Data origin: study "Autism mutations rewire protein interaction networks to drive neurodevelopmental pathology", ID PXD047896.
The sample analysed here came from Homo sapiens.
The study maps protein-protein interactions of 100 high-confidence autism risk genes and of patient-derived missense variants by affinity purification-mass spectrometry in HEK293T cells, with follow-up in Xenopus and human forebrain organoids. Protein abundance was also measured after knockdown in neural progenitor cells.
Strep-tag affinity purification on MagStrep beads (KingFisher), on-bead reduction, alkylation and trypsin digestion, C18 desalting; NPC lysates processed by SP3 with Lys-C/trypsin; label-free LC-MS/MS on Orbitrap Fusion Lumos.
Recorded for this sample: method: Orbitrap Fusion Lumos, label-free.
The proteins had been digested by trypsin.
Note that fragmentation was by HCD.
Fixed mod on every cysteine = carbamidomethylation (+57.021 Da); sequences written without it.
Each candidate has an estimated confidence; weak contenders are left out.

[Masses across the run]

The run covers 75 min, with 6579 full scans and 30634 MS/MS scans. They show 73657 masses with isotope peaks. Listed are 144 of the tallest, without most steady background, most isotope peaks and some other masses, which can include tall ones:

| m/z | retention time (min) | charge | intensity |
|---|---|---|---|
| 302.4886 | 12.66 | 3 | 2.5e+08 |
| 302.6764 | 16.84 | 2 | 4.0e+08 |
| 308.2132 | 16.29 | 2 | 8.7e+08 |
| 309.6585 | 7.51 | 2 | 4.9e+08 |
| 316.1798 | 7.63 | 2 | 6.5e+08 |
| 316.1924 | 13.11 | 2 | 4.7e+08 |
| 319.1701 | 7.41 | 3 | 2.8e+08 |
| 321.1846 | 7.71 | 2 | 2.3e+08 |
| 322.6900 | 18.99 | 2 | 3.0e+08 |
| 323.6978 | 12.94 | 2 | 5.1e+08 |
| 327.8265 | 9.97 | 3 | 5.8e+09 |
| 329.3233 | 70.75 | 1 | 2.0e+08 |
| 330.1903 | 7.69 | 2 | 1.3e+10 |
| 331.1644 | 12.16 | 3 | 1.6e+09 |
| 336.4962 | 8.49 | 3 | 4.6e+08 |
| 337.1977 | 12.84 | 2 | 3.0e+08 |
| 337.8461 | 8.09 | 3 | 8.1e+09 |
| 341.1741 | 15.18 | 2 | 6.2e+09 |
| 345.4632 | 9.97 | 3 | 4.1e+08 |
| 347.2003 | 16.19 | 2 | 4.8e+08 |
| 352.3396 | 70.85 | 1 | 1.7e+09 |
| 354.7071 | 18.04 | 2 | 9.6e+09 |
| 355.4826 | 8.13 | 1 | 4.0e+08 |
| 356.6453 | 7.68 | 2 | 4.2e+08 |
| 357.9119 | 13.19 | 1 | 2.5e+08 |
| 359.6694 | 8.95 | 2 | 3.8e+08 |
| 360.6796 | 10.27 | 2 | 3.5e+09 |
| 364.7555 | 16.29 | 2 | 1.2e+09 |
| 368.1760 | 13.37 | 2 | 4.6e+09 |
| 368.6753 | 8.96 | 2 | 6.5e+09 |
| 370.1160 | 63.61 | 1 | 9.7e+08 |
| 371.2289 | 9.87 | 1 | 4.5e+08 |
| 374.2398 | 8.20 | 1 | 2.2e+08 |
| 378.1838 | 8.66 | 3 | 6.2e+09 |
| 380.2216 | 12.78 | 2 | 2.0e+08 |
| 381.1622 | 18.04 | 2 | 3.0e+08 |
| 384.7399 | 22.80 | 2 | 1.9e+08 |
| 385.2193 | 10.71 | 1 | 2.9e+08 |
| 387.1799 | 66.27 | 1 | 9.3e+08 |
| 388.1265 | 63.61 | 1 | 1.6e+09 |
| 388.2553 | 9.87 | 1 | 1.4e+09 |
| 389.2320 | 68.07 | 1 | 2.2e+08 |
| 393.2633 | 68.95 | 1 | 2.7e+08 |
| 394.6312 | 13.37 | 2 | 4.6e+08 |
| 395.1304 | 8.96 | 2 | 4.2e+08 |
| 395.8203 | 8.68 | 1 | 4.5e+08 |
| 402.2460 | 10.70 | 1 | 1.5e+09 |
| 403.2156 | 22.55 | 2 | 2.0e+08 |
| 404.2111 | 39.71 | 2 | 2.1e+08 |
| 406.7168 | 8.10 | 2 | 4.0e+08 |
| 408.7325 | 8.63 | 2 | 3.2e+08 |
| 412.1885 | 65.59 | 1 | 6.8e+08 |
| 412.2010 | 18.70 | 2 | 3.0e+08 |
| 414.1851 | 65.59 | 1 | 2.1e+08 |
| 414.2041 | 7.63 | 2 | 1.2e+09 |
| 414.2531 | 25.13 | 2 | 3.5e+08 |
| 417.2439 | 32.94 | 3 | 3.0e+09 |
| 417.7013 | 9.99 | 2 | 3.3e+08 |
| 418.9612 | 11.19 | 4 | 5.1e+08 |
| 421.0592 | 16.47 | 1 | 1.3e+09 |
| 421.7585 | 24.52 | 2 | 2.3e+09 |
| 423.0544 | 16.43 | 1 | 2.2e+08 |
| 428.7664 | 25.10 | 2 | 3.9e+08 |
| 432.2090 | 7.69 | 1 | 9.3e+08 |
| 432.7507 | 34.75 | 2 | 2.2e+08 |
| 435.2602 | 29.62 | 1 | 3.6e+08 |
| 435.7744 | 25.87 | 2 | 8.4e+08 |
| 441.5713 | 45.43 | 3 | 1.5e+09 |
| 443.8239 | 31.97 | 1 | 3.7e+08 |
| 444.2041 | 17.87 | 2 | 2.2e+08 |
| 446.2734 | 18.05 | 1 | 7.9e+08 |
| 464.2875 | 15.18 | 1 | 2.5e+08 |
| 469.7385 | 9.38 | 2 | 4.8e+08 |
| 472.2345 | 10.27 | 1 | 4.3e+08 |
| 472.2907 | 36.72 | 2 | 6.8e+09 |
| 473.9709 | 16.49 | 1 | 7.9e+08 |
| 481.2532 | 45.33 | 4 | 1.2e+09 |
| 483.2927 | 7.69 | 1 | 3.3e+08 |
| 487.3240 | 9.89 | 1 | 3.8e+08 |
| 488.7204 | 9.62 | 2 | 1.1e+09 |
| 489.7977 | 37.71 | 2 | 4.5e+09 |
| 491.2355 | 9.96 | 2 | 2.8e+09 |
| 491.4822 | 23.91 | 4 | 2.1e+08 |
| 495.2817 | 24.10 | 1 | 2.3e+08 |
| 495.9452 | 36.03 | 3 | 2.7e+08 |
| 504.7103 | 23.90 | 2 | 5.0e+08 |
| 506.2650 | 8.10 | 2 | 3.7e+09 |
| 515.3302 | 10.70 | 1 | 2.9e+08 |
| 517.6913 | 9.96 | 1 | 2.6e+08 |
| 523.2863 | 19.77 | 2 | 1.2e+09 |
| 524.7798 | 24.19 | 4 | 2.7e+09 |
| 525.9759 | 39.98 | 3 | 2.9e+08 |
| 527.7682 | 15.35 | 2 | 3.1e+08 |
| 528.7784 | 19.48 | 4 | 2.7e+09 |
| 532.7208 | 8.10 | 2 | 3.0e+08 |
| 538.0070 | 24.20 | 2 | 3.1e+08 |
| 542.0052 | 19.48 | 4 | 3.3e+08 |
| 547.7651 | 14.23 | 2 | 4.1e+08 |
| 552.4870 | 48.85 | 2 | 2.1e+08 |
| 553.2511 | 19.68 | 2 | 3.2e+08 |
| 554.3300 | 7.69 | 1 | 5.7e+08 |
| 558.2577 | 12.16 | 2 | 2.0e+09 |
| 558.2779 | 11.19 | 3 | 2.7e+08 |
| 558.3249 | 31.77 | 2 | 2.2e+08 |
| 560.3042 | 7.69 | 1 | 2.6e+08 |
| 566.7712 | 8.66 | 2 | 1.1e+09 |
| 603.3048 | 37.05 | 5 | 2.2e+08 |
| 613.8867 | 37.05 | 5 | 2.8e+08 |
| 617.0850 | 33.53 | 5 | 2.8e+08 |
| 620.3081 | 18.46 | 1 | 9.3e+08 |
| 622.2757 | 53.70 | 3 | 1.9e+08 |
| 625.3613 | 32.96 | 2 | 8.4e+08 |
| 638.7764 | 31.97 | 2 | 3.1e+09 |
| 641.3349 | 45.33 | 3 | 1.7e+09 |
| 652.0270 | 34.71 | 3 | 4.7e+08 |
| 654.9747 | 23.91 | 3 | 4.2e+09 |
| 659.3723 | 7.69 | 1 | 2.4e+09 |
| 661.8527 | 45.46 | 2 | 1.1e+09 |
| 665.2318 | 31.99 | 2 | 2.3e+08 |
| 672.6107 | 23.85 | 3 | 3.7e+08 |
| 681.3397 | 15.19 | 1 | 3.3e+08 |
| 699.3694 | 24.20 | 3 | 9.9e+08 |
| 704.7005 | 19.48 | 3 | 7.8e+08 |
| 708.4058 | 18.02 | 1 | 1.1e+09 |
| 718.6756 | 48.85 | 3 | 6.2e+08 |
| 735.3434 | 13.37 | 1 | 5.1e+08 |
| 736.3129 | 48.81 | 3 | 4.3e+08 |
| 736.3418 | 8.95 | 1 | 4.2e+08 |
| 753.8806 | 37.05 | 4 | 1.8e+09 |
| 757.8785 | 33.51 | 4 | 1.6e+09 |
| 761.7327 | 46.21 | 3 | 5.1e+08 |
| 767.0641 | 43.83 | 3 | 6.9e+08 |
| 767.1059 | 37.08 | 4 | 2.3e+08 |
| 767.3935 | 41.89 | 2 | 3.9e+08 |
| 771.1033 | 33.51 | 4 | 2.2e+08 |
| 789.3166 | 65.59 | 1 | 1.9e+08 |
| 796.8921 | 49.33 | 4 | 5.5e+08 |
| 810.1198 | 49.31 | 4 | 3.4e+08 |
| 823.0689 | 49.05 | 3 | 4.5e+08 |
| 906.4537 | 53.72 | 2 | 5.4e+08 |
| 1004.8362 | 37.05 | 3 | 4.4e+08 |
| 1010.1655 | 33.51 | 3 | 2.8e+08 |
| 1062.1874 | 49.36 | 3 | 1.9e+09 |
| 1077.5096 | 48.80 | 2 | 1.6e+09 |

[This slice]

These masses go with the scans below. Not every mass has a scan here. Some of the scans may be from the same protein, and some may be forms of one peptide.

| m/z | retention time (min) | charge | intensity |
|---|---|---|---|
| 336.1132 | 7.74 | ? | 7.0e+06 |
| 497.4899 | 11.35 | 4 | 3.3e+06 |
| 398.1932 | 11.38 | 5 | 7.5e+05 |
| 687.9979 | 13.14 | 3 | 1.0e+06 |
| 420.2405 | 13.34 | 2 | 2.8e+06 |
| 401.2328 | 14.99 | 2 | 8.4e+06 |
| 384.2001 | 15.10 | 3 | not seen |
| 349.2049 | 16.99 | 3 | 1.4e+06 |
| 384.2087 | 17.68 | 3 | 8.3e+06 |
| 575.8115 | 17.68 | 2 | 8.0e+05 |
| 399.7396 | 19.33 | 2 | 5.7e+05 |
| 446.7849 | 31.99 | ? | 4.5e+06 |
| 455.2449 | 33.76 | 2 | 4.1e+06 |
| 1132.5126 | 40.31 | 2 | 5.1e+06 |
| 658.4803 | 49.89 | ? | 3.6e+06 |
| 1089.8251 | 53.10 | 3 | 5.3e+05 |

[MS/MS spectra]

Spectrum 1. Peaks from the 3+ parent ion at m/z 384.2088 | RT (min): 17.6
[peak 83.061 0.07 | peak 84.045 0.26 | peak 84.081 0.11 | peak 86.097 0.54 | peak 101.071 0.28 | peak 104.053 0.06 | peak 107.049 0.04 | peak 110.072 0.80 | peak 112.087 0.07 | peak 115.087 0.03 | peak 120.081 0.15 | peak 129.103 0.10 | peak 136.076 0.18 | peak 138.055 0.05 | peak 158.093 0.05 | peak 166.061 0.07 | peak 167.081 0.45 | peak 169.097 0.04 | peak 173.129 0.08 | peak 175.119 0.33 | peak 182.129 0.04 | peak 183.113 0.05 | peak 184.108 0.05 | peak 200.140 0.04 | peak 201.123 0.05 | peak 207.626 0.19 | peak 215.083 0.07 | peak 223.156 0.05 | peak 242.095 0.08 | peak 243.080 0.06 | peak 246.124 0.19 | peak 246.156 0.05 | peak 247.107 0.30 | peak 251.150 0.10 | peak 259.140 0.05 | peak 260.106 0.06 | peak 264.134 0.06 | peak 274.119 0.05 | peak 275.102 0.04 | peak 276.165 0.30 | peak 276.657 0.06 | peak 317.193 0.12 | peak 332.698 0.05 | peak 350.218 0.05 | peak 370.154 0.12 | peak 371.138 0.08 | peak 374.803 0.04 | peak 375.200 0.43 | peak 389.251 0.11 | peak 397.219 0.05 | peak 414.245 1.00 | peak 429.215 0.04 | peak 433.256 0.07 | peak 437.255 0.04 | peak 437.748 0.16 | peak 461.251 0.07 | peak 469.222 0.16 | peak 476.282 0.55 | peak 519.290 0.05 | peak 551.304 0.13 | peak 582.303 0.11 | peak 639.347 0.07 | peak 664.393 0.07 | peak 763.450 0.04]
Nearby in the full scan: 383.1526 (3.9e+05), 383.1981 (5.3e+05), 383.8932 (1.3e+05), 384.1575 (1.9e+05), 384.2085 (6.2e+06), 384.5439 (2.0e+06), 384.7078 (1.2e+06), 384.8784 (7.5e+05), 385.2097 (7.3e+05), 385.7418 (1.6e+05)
What each peak is:
ion	m/z
y1	175.119
y2	246.156
y3	317.193
y4	414.245
y4^2	207.626
y5	551.304
y6	664.393
y6^2	332.698
y7	763.450
b2	260.106
y1-17	158.093
y4-17	397.219
y8-17^2	437.748
b2-18	242.095
b2-17	243.080
b3-18	370.154
b3-17	371.138
b4-18	469.222
b5-18	582.303
a1	101.071
internal PA	169.097
internal LH-28	223.156
internal LH	251.150
internal VLH	350.218
imm Q-17	84.045
imm L/I	86.097
imm M	104.053
imm H	110.072
imm R-17	112.087
Best match: QMQVLHPAAR
Certainty: near certain, 99%
From: T-complex protein 1 subunit delta (CCT4, P50991)

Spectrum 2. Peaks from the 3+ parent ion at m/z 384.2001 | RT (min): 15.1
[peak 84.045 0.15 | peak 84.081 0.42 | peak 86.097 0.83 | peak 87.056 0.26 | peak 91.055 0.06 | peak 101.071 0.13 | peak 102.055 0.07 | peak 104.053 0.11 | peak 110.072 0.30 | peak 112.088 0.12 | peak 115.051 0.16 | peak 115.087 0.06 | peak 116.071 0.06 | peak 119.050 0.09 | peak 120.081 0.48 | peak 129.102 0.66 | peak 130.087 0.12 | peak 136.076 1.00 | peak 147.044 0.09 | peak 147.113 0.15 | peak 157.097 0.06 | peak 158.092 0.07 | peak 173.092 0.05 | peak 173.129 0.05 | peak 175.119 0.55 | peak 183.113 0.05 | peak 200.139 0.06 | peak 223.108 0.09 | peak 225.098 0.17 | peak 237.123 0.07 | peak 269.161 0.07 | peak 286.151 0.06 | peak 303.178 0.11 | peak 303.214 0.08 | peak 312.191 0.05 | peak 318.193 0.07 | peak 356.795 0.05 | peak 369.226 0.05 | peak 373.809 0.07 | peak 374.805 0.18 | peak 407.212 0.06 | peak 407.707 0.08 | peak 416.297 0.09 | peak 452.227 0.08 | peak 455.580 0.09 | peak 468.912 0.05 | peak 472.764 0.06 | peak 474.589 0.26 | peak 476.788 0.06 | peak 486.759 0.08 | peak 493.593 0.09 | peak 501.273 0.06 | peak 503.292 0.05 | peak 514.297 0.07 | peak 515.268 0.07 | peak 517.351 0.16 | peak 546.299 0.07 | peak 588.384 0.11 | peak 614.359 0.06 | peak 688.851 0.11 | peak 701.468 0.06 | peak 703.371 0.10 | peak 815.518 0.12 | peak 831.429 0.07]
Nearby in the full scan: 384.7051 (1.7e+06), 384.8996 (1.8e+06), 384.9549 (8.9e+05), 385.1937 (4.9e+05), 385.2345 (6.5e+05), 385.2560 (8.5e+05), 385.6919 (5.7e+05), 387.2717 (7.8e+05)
What each peak is:
ion	m/z
y1	147.113
y6	703.371
y7	831.429
y1-18	129.102
y1-17	130.087
y7-18^2	407.212
y7-17^2	407.707
imm Q-17	84.045
imm K-17	84.081
imm Q	101.071
imm R-17	112.088
imm Y	136.076
Best match: YGVQADRVDK
Certainty: likely, 70%
Runners-up: anything else, long shot, 30%
From: Src substrate cortactin (CTTN, Q14247), if the peptide is right
Further peaks fit a co-eluting peptide: LSHNIATLKR [z=3] - y1 175.119, y2 303.214, y3 416.297, b4 452.227, y5 588.384, y6 701.468

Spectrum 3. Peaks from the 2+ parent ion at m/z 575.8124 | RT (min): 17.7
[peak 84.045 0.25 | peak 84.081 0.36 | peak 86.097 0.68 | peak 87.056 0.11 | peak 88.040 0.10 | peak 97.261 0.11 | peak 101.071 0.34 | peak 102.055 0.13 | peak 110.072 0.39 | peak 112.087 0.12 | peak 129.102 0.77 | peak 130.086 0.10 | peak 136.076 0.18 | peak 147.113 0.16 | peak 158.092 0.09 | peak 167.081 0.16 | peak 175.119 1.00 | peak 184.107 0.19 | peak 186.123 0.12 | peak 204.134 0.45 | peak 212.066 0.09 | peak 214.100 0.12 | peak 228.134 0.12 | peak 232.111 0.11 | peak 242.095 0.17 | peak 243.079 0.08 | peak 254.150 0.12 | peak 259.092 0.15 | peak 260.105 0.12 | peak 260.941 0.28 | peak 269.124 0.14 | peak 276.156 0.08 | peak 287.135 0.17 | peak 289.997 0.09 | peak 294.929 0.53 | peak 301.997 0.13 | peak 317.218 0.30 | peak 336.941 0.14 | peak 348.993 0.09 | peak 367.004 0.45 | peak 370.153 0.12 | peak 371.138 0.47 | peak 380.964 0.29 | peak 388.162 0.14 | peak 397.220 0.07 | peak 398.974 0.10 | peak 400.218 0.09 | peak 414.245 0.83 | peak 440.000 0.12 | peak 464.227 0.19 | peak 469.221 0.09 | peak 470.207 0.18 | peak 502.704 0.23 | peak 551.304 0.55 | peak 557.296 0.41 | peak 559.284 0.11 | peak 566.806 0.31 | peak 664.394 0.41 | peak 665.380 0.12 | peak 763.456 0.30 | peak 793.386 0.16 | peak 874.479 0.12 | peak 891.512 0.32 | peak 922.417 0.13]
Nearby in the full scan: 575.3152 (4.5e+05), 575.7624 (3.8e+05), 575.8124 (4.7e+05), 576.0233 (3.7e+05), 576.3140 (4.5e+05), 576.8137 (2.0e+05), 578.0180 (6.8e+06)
The same neutral mass as scan 1, at another charge and at about the same time. The peaks in common include that scan's b2, y1, y4, y5, y6 and y7.
What each peak is:
ion	m/z
y1	175.119
y4	414.245
y5	551.304
y5^2	276.156
y6	664.394
y7	763.456
y8	891.512
b2	260.105
b3	388.162
y1-17	158.092
y4-17	397.220
y8-17	874.479
b2-18	242.095
b2-17	243.079
b3-18	370.153
b3-17	371.138
b4-18	469.221
b4-17	470.207
a1	101.071
a2	232.111
precursor-18^2	566.806
internal QV	228.134
imm Q-17	84.045
imm L/I	86.097
imm H	110.072
imm R-17	112.087
Best match: QMQVLHPAAR
Certainty: near certain, 99%
From: T-complex protein 1 subunit delta (CCT4, P50991)

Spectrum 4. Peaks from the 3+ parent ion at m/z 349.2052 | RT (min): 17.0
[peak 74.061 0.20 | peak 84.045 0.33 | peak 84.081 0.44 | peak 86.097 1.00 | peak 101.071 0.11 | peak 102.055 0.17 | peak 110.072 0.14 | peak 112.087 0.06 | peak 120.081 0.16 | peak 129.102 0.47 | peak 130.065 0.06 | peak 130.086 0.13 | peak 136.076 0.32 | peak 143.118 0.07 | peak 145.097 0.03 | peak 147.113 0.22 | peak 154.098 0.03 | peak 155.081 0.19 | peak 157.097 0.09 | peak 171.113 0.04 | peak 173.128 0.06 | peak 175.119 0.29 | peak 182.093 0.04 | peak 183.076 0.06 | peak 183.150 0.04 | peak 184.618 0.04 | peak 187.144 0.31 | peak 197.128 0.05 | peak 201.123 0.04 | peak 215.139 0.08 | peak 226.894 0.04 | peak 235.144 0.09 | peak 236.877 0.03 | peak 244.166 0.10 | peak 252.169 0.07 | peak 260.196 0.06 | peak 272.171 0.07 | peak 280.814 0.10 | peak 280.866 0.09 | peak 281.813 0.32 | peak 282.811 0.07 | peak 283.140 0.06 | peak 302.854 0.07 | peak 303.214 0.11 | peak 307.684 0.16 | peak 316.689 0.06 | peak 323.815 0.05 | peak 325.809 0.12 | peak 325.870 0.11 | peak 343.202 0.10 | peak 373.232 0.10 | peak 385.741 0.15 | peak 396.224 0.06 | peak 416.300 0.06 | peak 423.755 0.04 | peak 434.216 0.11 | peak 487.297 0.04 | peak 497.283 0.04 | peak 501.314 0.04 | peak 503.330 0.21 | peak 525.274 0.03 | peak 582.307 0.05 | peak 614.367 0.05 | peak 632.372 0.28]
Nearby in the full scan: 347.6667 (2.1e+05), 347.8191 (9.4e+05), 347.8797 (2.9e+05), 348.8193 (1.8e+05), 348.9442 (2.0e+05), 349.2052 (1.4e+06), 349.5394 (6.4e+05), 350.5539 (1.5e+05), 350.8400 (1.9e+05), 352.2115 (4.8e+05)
What each peak is:
ion	m/z
y1	175.119
y2	303.214
y3	416.300
y4	503.330
y4^2	252.169
y5	632.372
y5^2	316.689
y6^2	373.232
y7^2	423.755
y5-18	614.367
y5-18^2	307.684
b2-18	182.093
b2-17	183.076
b3-18	283.140
b4-18	396.224
a1	101.071
precursor-18^3	343.202
imm T	74.061
imm E-18	84.045
imm K-17	84.081
imm L/I	86.097
imm E	102.055
imm R-17	112.087
Best match: QATIESLKR
Certainty: near certain, 99%
From: Transcription elongation factor A N-terminal and central domain-containing protein 2 (TCEANC2, Q96MN5)

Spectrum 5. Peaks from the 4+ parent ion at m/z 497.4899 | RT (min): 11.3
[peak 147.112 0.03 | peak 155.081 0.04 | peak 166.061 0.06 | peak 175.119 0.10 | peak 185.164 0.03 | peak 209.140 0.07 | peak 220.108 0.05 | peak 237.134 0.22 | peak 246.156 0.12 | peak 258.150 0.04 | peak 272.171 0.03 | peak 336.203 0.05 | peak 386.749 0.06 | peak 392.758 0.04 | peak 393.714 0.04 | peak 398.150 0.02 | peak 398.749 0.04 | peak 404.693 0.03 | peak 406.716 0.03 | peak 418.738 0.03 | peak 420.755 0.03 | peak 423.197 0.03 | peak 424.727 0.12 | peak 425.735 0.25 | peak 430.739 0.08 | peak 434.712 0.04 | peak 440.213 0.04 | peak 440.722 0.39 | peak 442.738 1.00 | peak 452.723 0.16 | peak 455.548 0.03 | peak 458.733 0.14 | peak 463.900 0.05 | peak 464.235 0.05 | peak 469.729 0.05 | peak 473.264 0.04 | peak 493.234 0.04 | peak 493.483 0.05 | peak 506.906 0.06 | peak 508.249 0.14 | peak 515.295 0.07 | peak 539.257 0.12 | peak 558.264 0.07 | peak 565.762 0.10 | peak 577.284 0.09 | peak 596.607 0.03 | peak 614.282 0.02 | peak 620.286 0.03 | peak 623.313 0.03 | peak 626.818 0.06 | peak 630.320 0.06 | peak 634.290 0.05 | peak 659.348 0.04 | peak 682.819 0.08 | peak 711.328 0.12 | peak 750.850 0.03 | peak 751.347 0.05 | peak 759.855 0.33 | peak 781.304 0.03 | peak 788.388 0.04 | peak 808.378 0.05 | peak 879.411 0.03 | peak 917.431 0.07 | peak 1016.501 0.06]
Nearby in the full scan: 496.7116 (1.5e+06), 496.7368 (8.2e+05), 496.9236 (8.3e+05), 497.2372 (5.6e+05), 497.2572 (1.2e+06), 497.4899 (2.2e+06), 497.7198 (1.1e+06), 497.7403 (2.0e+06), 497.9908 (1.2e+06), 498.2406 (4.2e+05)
What each peak is:
ion	m/z
y1	175.119
y2	246.156
y6	630.320
y7^2	393.714
y10^2	508.249
y11^2	565.762
y12^2	634.290
y12^3	423.197
y13^2	682.819
y13^3	455.548
y14^2	711.328
y15^2	759.855
y15^3	506.906
y16^2	808.378
y16^3	539.257
y17^3	558.264
y18^3	596.607
y19^3	620.286
b7	623.313
y15-18^2	750.850
y15-17^2	751.347
precursor-17^4	493.234
precursor-17^4 isotope	493.483
Best match: KADGPPGPHDGGDRPSAEAR
Certainty: near certain, 99%
From: TBC1 domain family member 10B (TBC1D10B, Q4KMP7)

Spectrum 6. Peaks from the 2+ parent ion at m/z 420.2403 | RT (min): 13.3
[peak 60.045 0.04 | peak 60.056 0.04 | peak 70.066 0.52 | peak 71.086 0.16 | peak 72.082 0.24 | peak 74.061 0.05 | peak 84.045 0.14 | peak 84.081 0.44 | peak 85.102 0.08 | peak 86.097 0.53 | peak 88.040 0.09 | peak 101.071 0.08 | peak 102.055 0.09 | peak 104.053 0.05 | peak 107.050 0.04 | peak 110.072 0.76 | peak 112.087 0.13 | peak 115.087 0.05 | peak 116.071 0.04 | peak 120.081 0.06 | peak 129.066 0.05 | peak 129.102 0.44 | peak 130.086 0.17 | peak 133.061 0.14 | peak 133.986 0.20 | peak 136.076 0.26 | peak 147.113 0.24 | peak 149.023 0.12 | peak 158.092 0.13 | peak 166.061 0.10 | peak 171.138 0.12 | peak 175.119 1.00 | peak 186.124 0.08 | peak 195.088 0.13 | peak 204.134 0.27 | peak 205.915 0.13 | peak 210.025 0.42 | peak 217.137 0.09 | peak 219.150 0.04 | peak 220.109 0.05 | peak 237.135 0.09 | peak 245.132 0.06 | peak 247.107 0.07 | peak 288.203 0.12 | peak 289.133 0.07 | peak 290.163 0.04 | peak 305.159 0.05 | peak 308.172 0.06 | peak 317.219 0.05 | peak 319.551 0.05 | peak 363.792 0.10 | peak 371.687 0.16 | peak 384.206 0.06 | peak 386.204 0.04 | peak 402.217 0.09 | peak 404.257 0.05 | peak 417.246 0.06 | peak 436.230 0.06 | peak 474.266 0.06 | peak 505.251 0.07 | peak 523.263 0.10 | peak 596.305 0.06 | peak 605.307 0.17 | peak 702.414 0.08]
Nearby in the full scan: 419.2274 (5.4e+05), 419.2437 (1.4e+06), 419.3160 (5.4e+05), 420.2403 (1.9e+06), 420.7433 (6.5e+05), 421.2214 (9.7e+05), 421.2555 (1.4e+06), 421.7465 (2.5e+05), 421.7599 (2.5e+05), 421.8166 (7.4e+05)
What each peak is:
ion	m/z
y1	147.113
y2	204.134
y3	317.219
y7	702.414
b2	195.088
b3	308.172
b4	436.230
b5	523.263
y1-18	129.102
y1-17	130.086
y2-18	186.124
b3-18	290.163
b5-18	505.251
internal GLQS	386.204
imm S	60.045
imm Q-17	84.045
imm K-17	84.081
imm L/I	86.097
imm Q	101.071
imm H	110.072
Best match: HGLQSLGK
Certainty: near certain, 99%
From: Protein PRRC2C (PRRC2C, Q9Y520) (or a close relative)

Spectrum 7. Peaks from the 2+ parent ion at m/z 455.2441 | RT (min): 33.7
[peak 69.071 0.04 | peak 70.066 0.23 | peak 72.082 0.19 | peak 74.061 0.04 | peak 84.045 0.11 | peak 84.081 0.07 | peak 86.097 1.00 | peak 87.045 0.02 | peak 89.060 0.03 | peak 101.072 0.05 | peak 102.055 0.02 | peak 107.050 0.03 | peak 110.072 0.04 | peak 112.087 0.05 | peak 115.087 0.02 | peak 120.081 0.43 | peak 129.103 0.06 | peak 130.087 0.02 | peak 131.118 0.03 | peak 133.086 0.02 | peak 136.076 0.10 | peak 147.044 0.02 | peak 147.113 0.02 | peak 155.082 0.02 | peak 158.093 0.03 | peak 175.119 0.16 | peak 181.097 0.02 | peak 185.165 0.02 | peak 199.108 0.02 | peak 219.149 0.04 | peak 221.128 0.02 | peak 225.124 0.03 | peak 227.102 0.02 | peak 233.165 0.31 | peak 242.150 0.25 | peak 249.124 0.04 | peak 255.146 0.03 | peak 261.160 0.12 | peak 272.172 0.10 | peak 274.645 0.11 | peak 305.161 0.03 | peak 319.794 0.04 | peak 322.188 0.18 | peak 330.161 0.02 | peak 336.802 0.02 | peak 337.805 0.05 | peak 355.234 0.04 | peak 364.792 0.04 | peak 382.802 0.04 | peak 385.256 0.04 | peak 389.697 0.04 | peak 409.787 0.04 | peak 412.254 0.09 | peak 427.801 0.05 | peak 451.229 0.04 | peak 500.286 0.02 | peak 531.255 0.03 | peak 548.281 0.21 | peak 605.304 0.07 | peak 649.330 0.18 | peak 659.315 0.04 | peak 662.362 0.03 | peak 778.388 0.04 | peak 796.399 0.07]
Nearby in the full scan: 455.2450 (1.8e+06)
What each peak is: none made
Best match: unknown

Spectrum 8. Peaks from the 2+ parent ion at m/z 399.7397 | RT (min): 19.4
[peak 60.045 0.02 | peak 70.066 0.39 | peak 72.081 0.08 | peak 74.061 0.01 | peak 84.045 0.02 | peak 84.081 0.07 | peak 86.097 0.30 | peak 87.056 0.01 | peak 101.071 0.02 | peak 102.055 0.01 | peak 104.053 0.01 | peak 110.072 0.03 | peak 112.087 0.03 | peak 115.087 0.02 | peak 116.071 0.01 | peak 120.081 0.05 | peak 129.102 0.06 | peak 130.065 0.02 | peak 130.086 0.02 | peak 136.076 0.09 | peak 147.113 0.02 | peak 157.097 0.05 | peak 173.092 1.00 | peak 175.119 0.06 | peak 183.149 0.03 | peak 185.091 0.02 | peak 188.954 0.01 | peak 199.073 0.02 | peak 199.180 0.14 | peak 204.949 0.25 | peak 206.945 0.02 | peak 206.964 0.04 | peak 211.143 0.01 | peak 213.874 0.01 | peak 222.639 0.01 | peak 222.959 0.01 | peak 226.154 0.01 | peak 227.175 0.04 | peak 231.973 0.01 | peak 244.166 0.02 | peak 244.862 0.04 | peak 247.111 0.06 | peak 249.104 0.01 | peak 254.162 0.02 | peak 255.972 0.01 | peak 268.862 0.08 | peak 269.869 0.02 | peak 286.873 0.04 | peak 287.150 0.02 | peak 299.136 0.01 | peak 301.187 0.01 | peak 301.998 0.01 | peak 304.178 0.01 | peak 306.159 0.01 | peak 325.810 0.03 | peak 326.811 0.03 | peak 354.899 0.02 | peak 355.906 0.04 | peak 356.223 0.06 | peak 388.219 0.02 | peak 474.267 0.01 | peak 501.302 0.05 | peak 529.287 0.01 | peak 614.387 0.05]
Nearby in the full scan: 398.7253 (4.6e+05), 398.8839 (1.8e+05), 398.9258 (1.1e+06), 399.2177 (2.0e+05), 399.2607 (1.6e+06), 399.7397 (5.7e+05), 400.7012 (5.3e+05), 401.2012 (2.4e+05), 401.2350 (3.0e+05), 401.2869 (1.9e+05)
What each peak is:
ion	m/z
y1	147.113
y2	244.166
y3	301.187
y4	388.219
y5	501.302
y6	614.387
y7^2	356.223
b2	185.091
y1-18	129.102
y1-17	130.086
y2-18	226.154
a1	60.045
a2	157.097
imm P	70.066
imm K-17	84.081
imm L/I	86.097
Best match: SPILSGPK
Certainty: near certain, 99%
From: SH3 and multiple ankyrin repeat domains protein 2 (SHANK2, Q9UPX8)

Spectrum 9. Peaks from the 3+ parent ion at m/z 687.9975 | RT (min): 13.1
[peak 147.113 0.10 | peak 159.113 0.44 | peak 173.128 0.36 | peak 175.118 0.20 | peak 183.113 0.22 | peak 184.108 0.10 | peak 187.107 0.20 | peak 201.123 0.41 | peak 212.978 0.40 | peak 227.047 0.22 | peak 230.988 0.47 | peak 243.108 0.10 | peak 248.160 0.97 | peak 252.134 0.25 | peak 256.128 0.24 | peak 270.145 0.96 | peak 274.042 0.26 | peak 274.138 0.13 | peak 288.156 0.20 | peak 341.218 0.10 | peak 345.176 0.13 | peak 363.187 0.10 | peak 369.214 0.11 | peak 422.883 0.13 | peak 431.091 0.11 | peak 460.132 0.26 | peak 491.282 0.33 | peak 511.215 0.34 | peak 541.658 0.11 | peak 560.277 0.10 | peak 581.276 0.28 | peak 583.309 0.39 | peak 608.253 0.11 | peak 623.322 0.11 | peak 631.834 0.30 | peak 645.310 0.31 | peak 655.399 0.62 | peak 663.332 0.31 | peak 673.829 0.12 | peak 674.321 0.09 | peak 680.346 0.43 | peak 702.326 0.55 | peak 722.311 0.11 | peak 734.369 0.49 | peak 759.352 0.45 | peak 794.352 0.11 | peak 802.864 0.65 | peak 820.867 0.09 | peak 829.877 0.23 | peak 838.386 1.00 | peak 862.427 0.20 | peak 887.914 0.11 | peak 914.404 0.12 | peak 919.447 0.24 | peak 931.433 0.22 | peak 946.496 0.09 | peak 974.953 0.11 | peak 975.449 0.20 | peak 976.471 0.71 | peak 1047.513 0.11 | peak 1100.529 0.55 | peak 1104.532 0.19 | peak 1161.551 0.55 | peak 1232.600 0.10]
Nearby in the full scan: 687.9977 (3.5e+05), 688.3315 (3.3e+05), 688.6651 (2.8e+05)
What each peak is:
ion	m/z
y1	147.113
y2	248.160
y3	363.187
y4	491.282
y6	663.332
y7	734.369
y9	862.427
y10	919.447
y11	976.471
y12	1047.513
y13	1104.532
y14	1161.551
y14^2	581.276
y15	1232.600
y16^2	645.310
y18^2	702.326
y19^2	759.352
y20^2	802.864
y21^2	838.386
y22^2	887.914
y23^2	931.433
y24^2	974.953
b2	201.123
b3	288.156
y3-18	345.176
y20-17^2	794.352
y21-17^2	829.877
b2-18	183.113
b3-18	270.145
b4-18	369.214
a2	173.128
internal SV-28	159.113
internal SV	187.107
internal GGGA	243.108
internal SSV-18	256.128
internal SSV	274.138
y24^2 isotope	975.449
Best match: LSSVASNGGGAGGAGGGAAGDKDTK
Certainty: near certain, 99%
From: Zinc finger protein 503 (ZNF503, Q96F45)

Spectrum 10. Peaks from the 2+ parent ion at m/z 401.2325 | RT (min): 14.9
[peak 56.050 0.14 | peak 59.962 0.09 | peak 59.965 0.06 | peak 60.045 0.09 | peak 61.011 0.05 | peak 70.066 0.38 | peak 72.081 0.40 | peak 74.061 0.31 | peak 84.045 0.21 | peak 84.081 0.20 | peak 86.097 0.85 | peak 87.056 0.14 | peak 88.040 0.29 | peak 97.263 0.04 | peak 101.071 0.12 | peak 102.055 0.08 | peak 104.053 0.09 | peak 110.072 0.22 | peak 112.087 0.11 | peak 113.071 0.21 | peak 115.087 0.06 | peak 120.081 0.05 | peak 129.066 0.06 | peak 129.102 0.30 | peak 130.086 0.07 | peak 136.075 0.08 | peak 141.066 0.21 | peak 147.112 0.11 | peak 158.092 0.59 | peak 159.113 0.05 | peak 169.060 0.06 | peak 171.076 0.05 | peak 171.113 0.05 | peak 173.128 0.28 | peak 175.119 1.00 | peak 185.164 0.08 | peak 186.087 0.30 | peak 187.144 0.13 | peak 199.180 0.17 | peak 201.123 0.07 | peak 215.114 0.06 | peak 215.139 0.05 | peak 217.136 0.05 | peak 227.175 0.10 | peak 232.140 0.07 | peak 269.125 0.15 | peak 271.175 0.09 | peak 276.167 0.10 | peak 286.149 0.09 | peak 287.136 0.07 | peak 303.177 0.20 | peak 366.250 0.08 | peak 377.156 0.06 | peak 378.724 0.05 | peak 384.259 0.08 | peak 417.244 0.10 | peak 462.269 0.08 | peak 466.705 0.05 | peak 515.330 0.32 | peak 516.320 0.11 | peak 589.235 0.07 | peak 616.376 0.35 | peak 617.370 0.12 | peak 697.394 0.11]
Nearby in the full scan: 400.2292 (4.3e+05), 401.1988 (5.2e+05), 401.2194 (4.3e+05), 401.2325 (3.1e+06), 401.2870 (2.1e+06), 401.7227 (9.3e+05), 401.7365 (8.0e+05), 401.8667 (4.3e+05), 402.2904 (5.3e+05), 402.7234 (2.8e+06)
What each peak is:
ion	m/z
y1	175.119
y2	232.140
y3	303.177
y5	515.330
y6	616.376
b2	186.087
b3	287.136
y2-17	215.114
y3-17	286.149
b2-17	169.060
b3-18	269.125
a1	87.056
a2	158.092
internal AG-28	101.071
internal AG	129.066
internal VA	171.113
internal TL-28	187.144
internal TL	215.139
imm V	72.081
imm T	74.061
imm L/I	86.097
imm R-17	112.087
Best match: NATLVAGR
Certainty: near certain, 98%
From: ATPase family AAA domain-containing protein 3A (ATAD3A, Q9NVI7)

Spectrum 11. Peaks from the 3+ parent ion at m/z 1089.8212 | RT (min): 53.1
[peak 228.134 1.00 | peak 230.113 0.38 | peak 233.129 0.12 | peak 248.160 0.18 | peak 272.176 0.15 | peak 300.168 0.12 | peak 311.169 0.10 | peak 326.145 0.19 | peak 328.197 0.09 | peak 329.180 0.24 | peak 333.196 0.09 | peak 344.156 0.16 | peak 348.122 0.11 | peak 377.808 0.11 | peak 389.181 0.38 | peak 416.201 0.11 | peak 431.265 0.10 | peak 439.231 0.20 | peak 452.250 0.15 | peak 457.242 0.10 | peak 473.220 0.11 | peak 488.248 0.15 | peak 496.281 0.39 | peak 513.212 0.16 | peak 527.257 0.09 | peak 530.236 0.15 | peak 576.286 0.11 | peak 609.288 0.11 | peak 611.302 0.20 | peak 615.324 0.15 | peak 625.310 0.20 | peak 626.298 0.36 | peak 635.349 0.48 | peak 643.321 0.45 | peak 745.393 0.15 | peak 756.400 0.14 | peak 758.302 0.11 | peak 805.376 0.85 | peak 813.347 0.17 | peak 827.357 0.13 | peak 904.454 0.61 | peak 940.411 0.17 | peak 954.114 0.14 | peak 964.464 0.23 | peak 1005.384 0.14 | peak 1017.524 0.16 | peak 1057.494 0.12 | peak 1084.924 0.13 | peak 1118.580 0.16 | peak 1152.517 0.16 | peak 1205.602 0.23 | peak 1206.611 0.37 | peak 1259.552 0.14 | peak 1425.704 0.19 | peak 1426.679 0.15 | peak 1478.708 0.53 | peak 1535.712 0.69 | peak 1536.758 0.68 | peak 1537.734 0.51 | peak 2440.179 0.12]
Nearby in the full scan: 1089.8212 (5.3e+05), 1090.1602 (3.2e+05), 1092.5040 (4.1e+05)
What each peak is: none made
Best match: not identified

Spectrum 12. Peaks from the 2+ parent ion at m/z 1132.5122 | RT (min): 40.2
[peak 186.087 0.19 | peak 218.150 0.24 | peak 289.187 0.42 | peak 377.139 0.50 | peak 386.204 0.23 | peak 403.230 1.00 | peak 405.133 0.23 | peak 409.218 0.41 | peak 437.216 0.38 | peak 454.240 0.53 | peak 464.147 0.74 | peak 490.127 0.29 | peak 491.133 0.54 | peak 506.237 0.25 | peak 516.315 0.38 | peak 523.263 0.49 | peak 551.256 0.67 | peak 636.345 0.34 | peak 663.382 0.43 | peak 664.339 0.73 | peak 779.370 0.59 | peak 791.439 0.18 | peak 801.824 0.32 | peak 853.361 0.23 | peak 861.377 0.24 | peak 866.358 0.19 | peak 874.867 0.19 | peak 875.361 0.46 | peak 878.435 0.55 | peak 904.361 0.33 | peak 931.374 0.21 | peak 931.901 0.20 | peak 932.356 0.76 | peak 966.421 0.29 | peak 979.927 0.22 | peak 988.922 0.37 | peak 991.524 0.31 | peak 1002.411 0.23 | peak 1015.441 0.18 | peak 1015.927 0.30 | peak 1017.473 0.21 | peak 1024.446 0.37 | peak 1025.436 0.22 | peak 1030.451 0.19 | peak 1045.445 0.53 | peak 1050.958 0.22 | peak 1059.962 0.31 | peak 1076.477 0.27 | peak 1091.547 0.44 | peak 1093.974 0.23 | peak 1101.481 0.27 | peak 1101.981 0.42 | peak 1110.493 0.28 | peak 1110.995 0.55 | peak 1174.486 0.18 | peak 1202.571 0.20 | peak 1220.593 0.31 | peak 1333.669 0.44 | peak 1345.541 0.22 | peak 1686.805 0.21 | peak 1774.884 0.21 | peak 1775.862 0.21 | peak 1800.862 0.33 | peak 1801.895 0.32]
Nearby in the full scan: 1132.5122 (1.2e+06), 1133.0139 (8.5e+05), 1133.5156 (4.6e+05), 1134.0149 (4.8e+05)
What each peak is: none made
Best match: no confident match

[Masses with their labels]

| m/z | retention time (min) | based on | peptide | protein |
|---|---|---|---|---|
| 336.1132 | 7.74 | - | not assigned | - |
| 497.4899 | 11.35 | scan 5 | KADGPPGPHDGGDRPSAEAR | TBC1D10B |
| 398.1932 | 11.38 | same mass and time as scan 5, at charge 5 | KADGPPGPHDGGDRPSAEAR | TBC1D10B |
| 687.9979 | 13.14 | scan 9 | LSSVASNGGGAGGAGGGAAGDKDTK | ZNF503 |
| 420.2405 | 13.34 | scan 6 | HGLQSLGK | PRRC2C (or a close relative) |
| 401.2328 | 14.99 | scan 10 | NATLVAGR | ATAD3A |
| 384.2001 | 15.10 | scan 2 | YGVQADRVDK (uncertain) | CTTN, if the peptide is right |
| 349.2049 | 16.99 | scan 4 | QATIESLKR | TCEANC2 |
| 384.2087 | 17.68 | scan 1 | QMQVLHPAAR | CCT4 |
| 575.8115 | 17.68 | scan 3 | QMQVLHPAAR | CCT4 |
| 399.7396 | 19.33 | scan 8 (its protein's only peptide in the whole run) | SPILSGPK | SHANK2 (rests on one peptide) |
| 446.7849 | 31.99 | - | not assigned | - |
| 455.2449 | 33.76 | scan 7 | not assigned | - |
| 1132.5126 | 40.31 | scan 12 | not assigned | - |
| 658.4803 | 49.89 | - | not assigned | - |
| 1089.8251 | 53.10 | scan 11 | not assigned | - |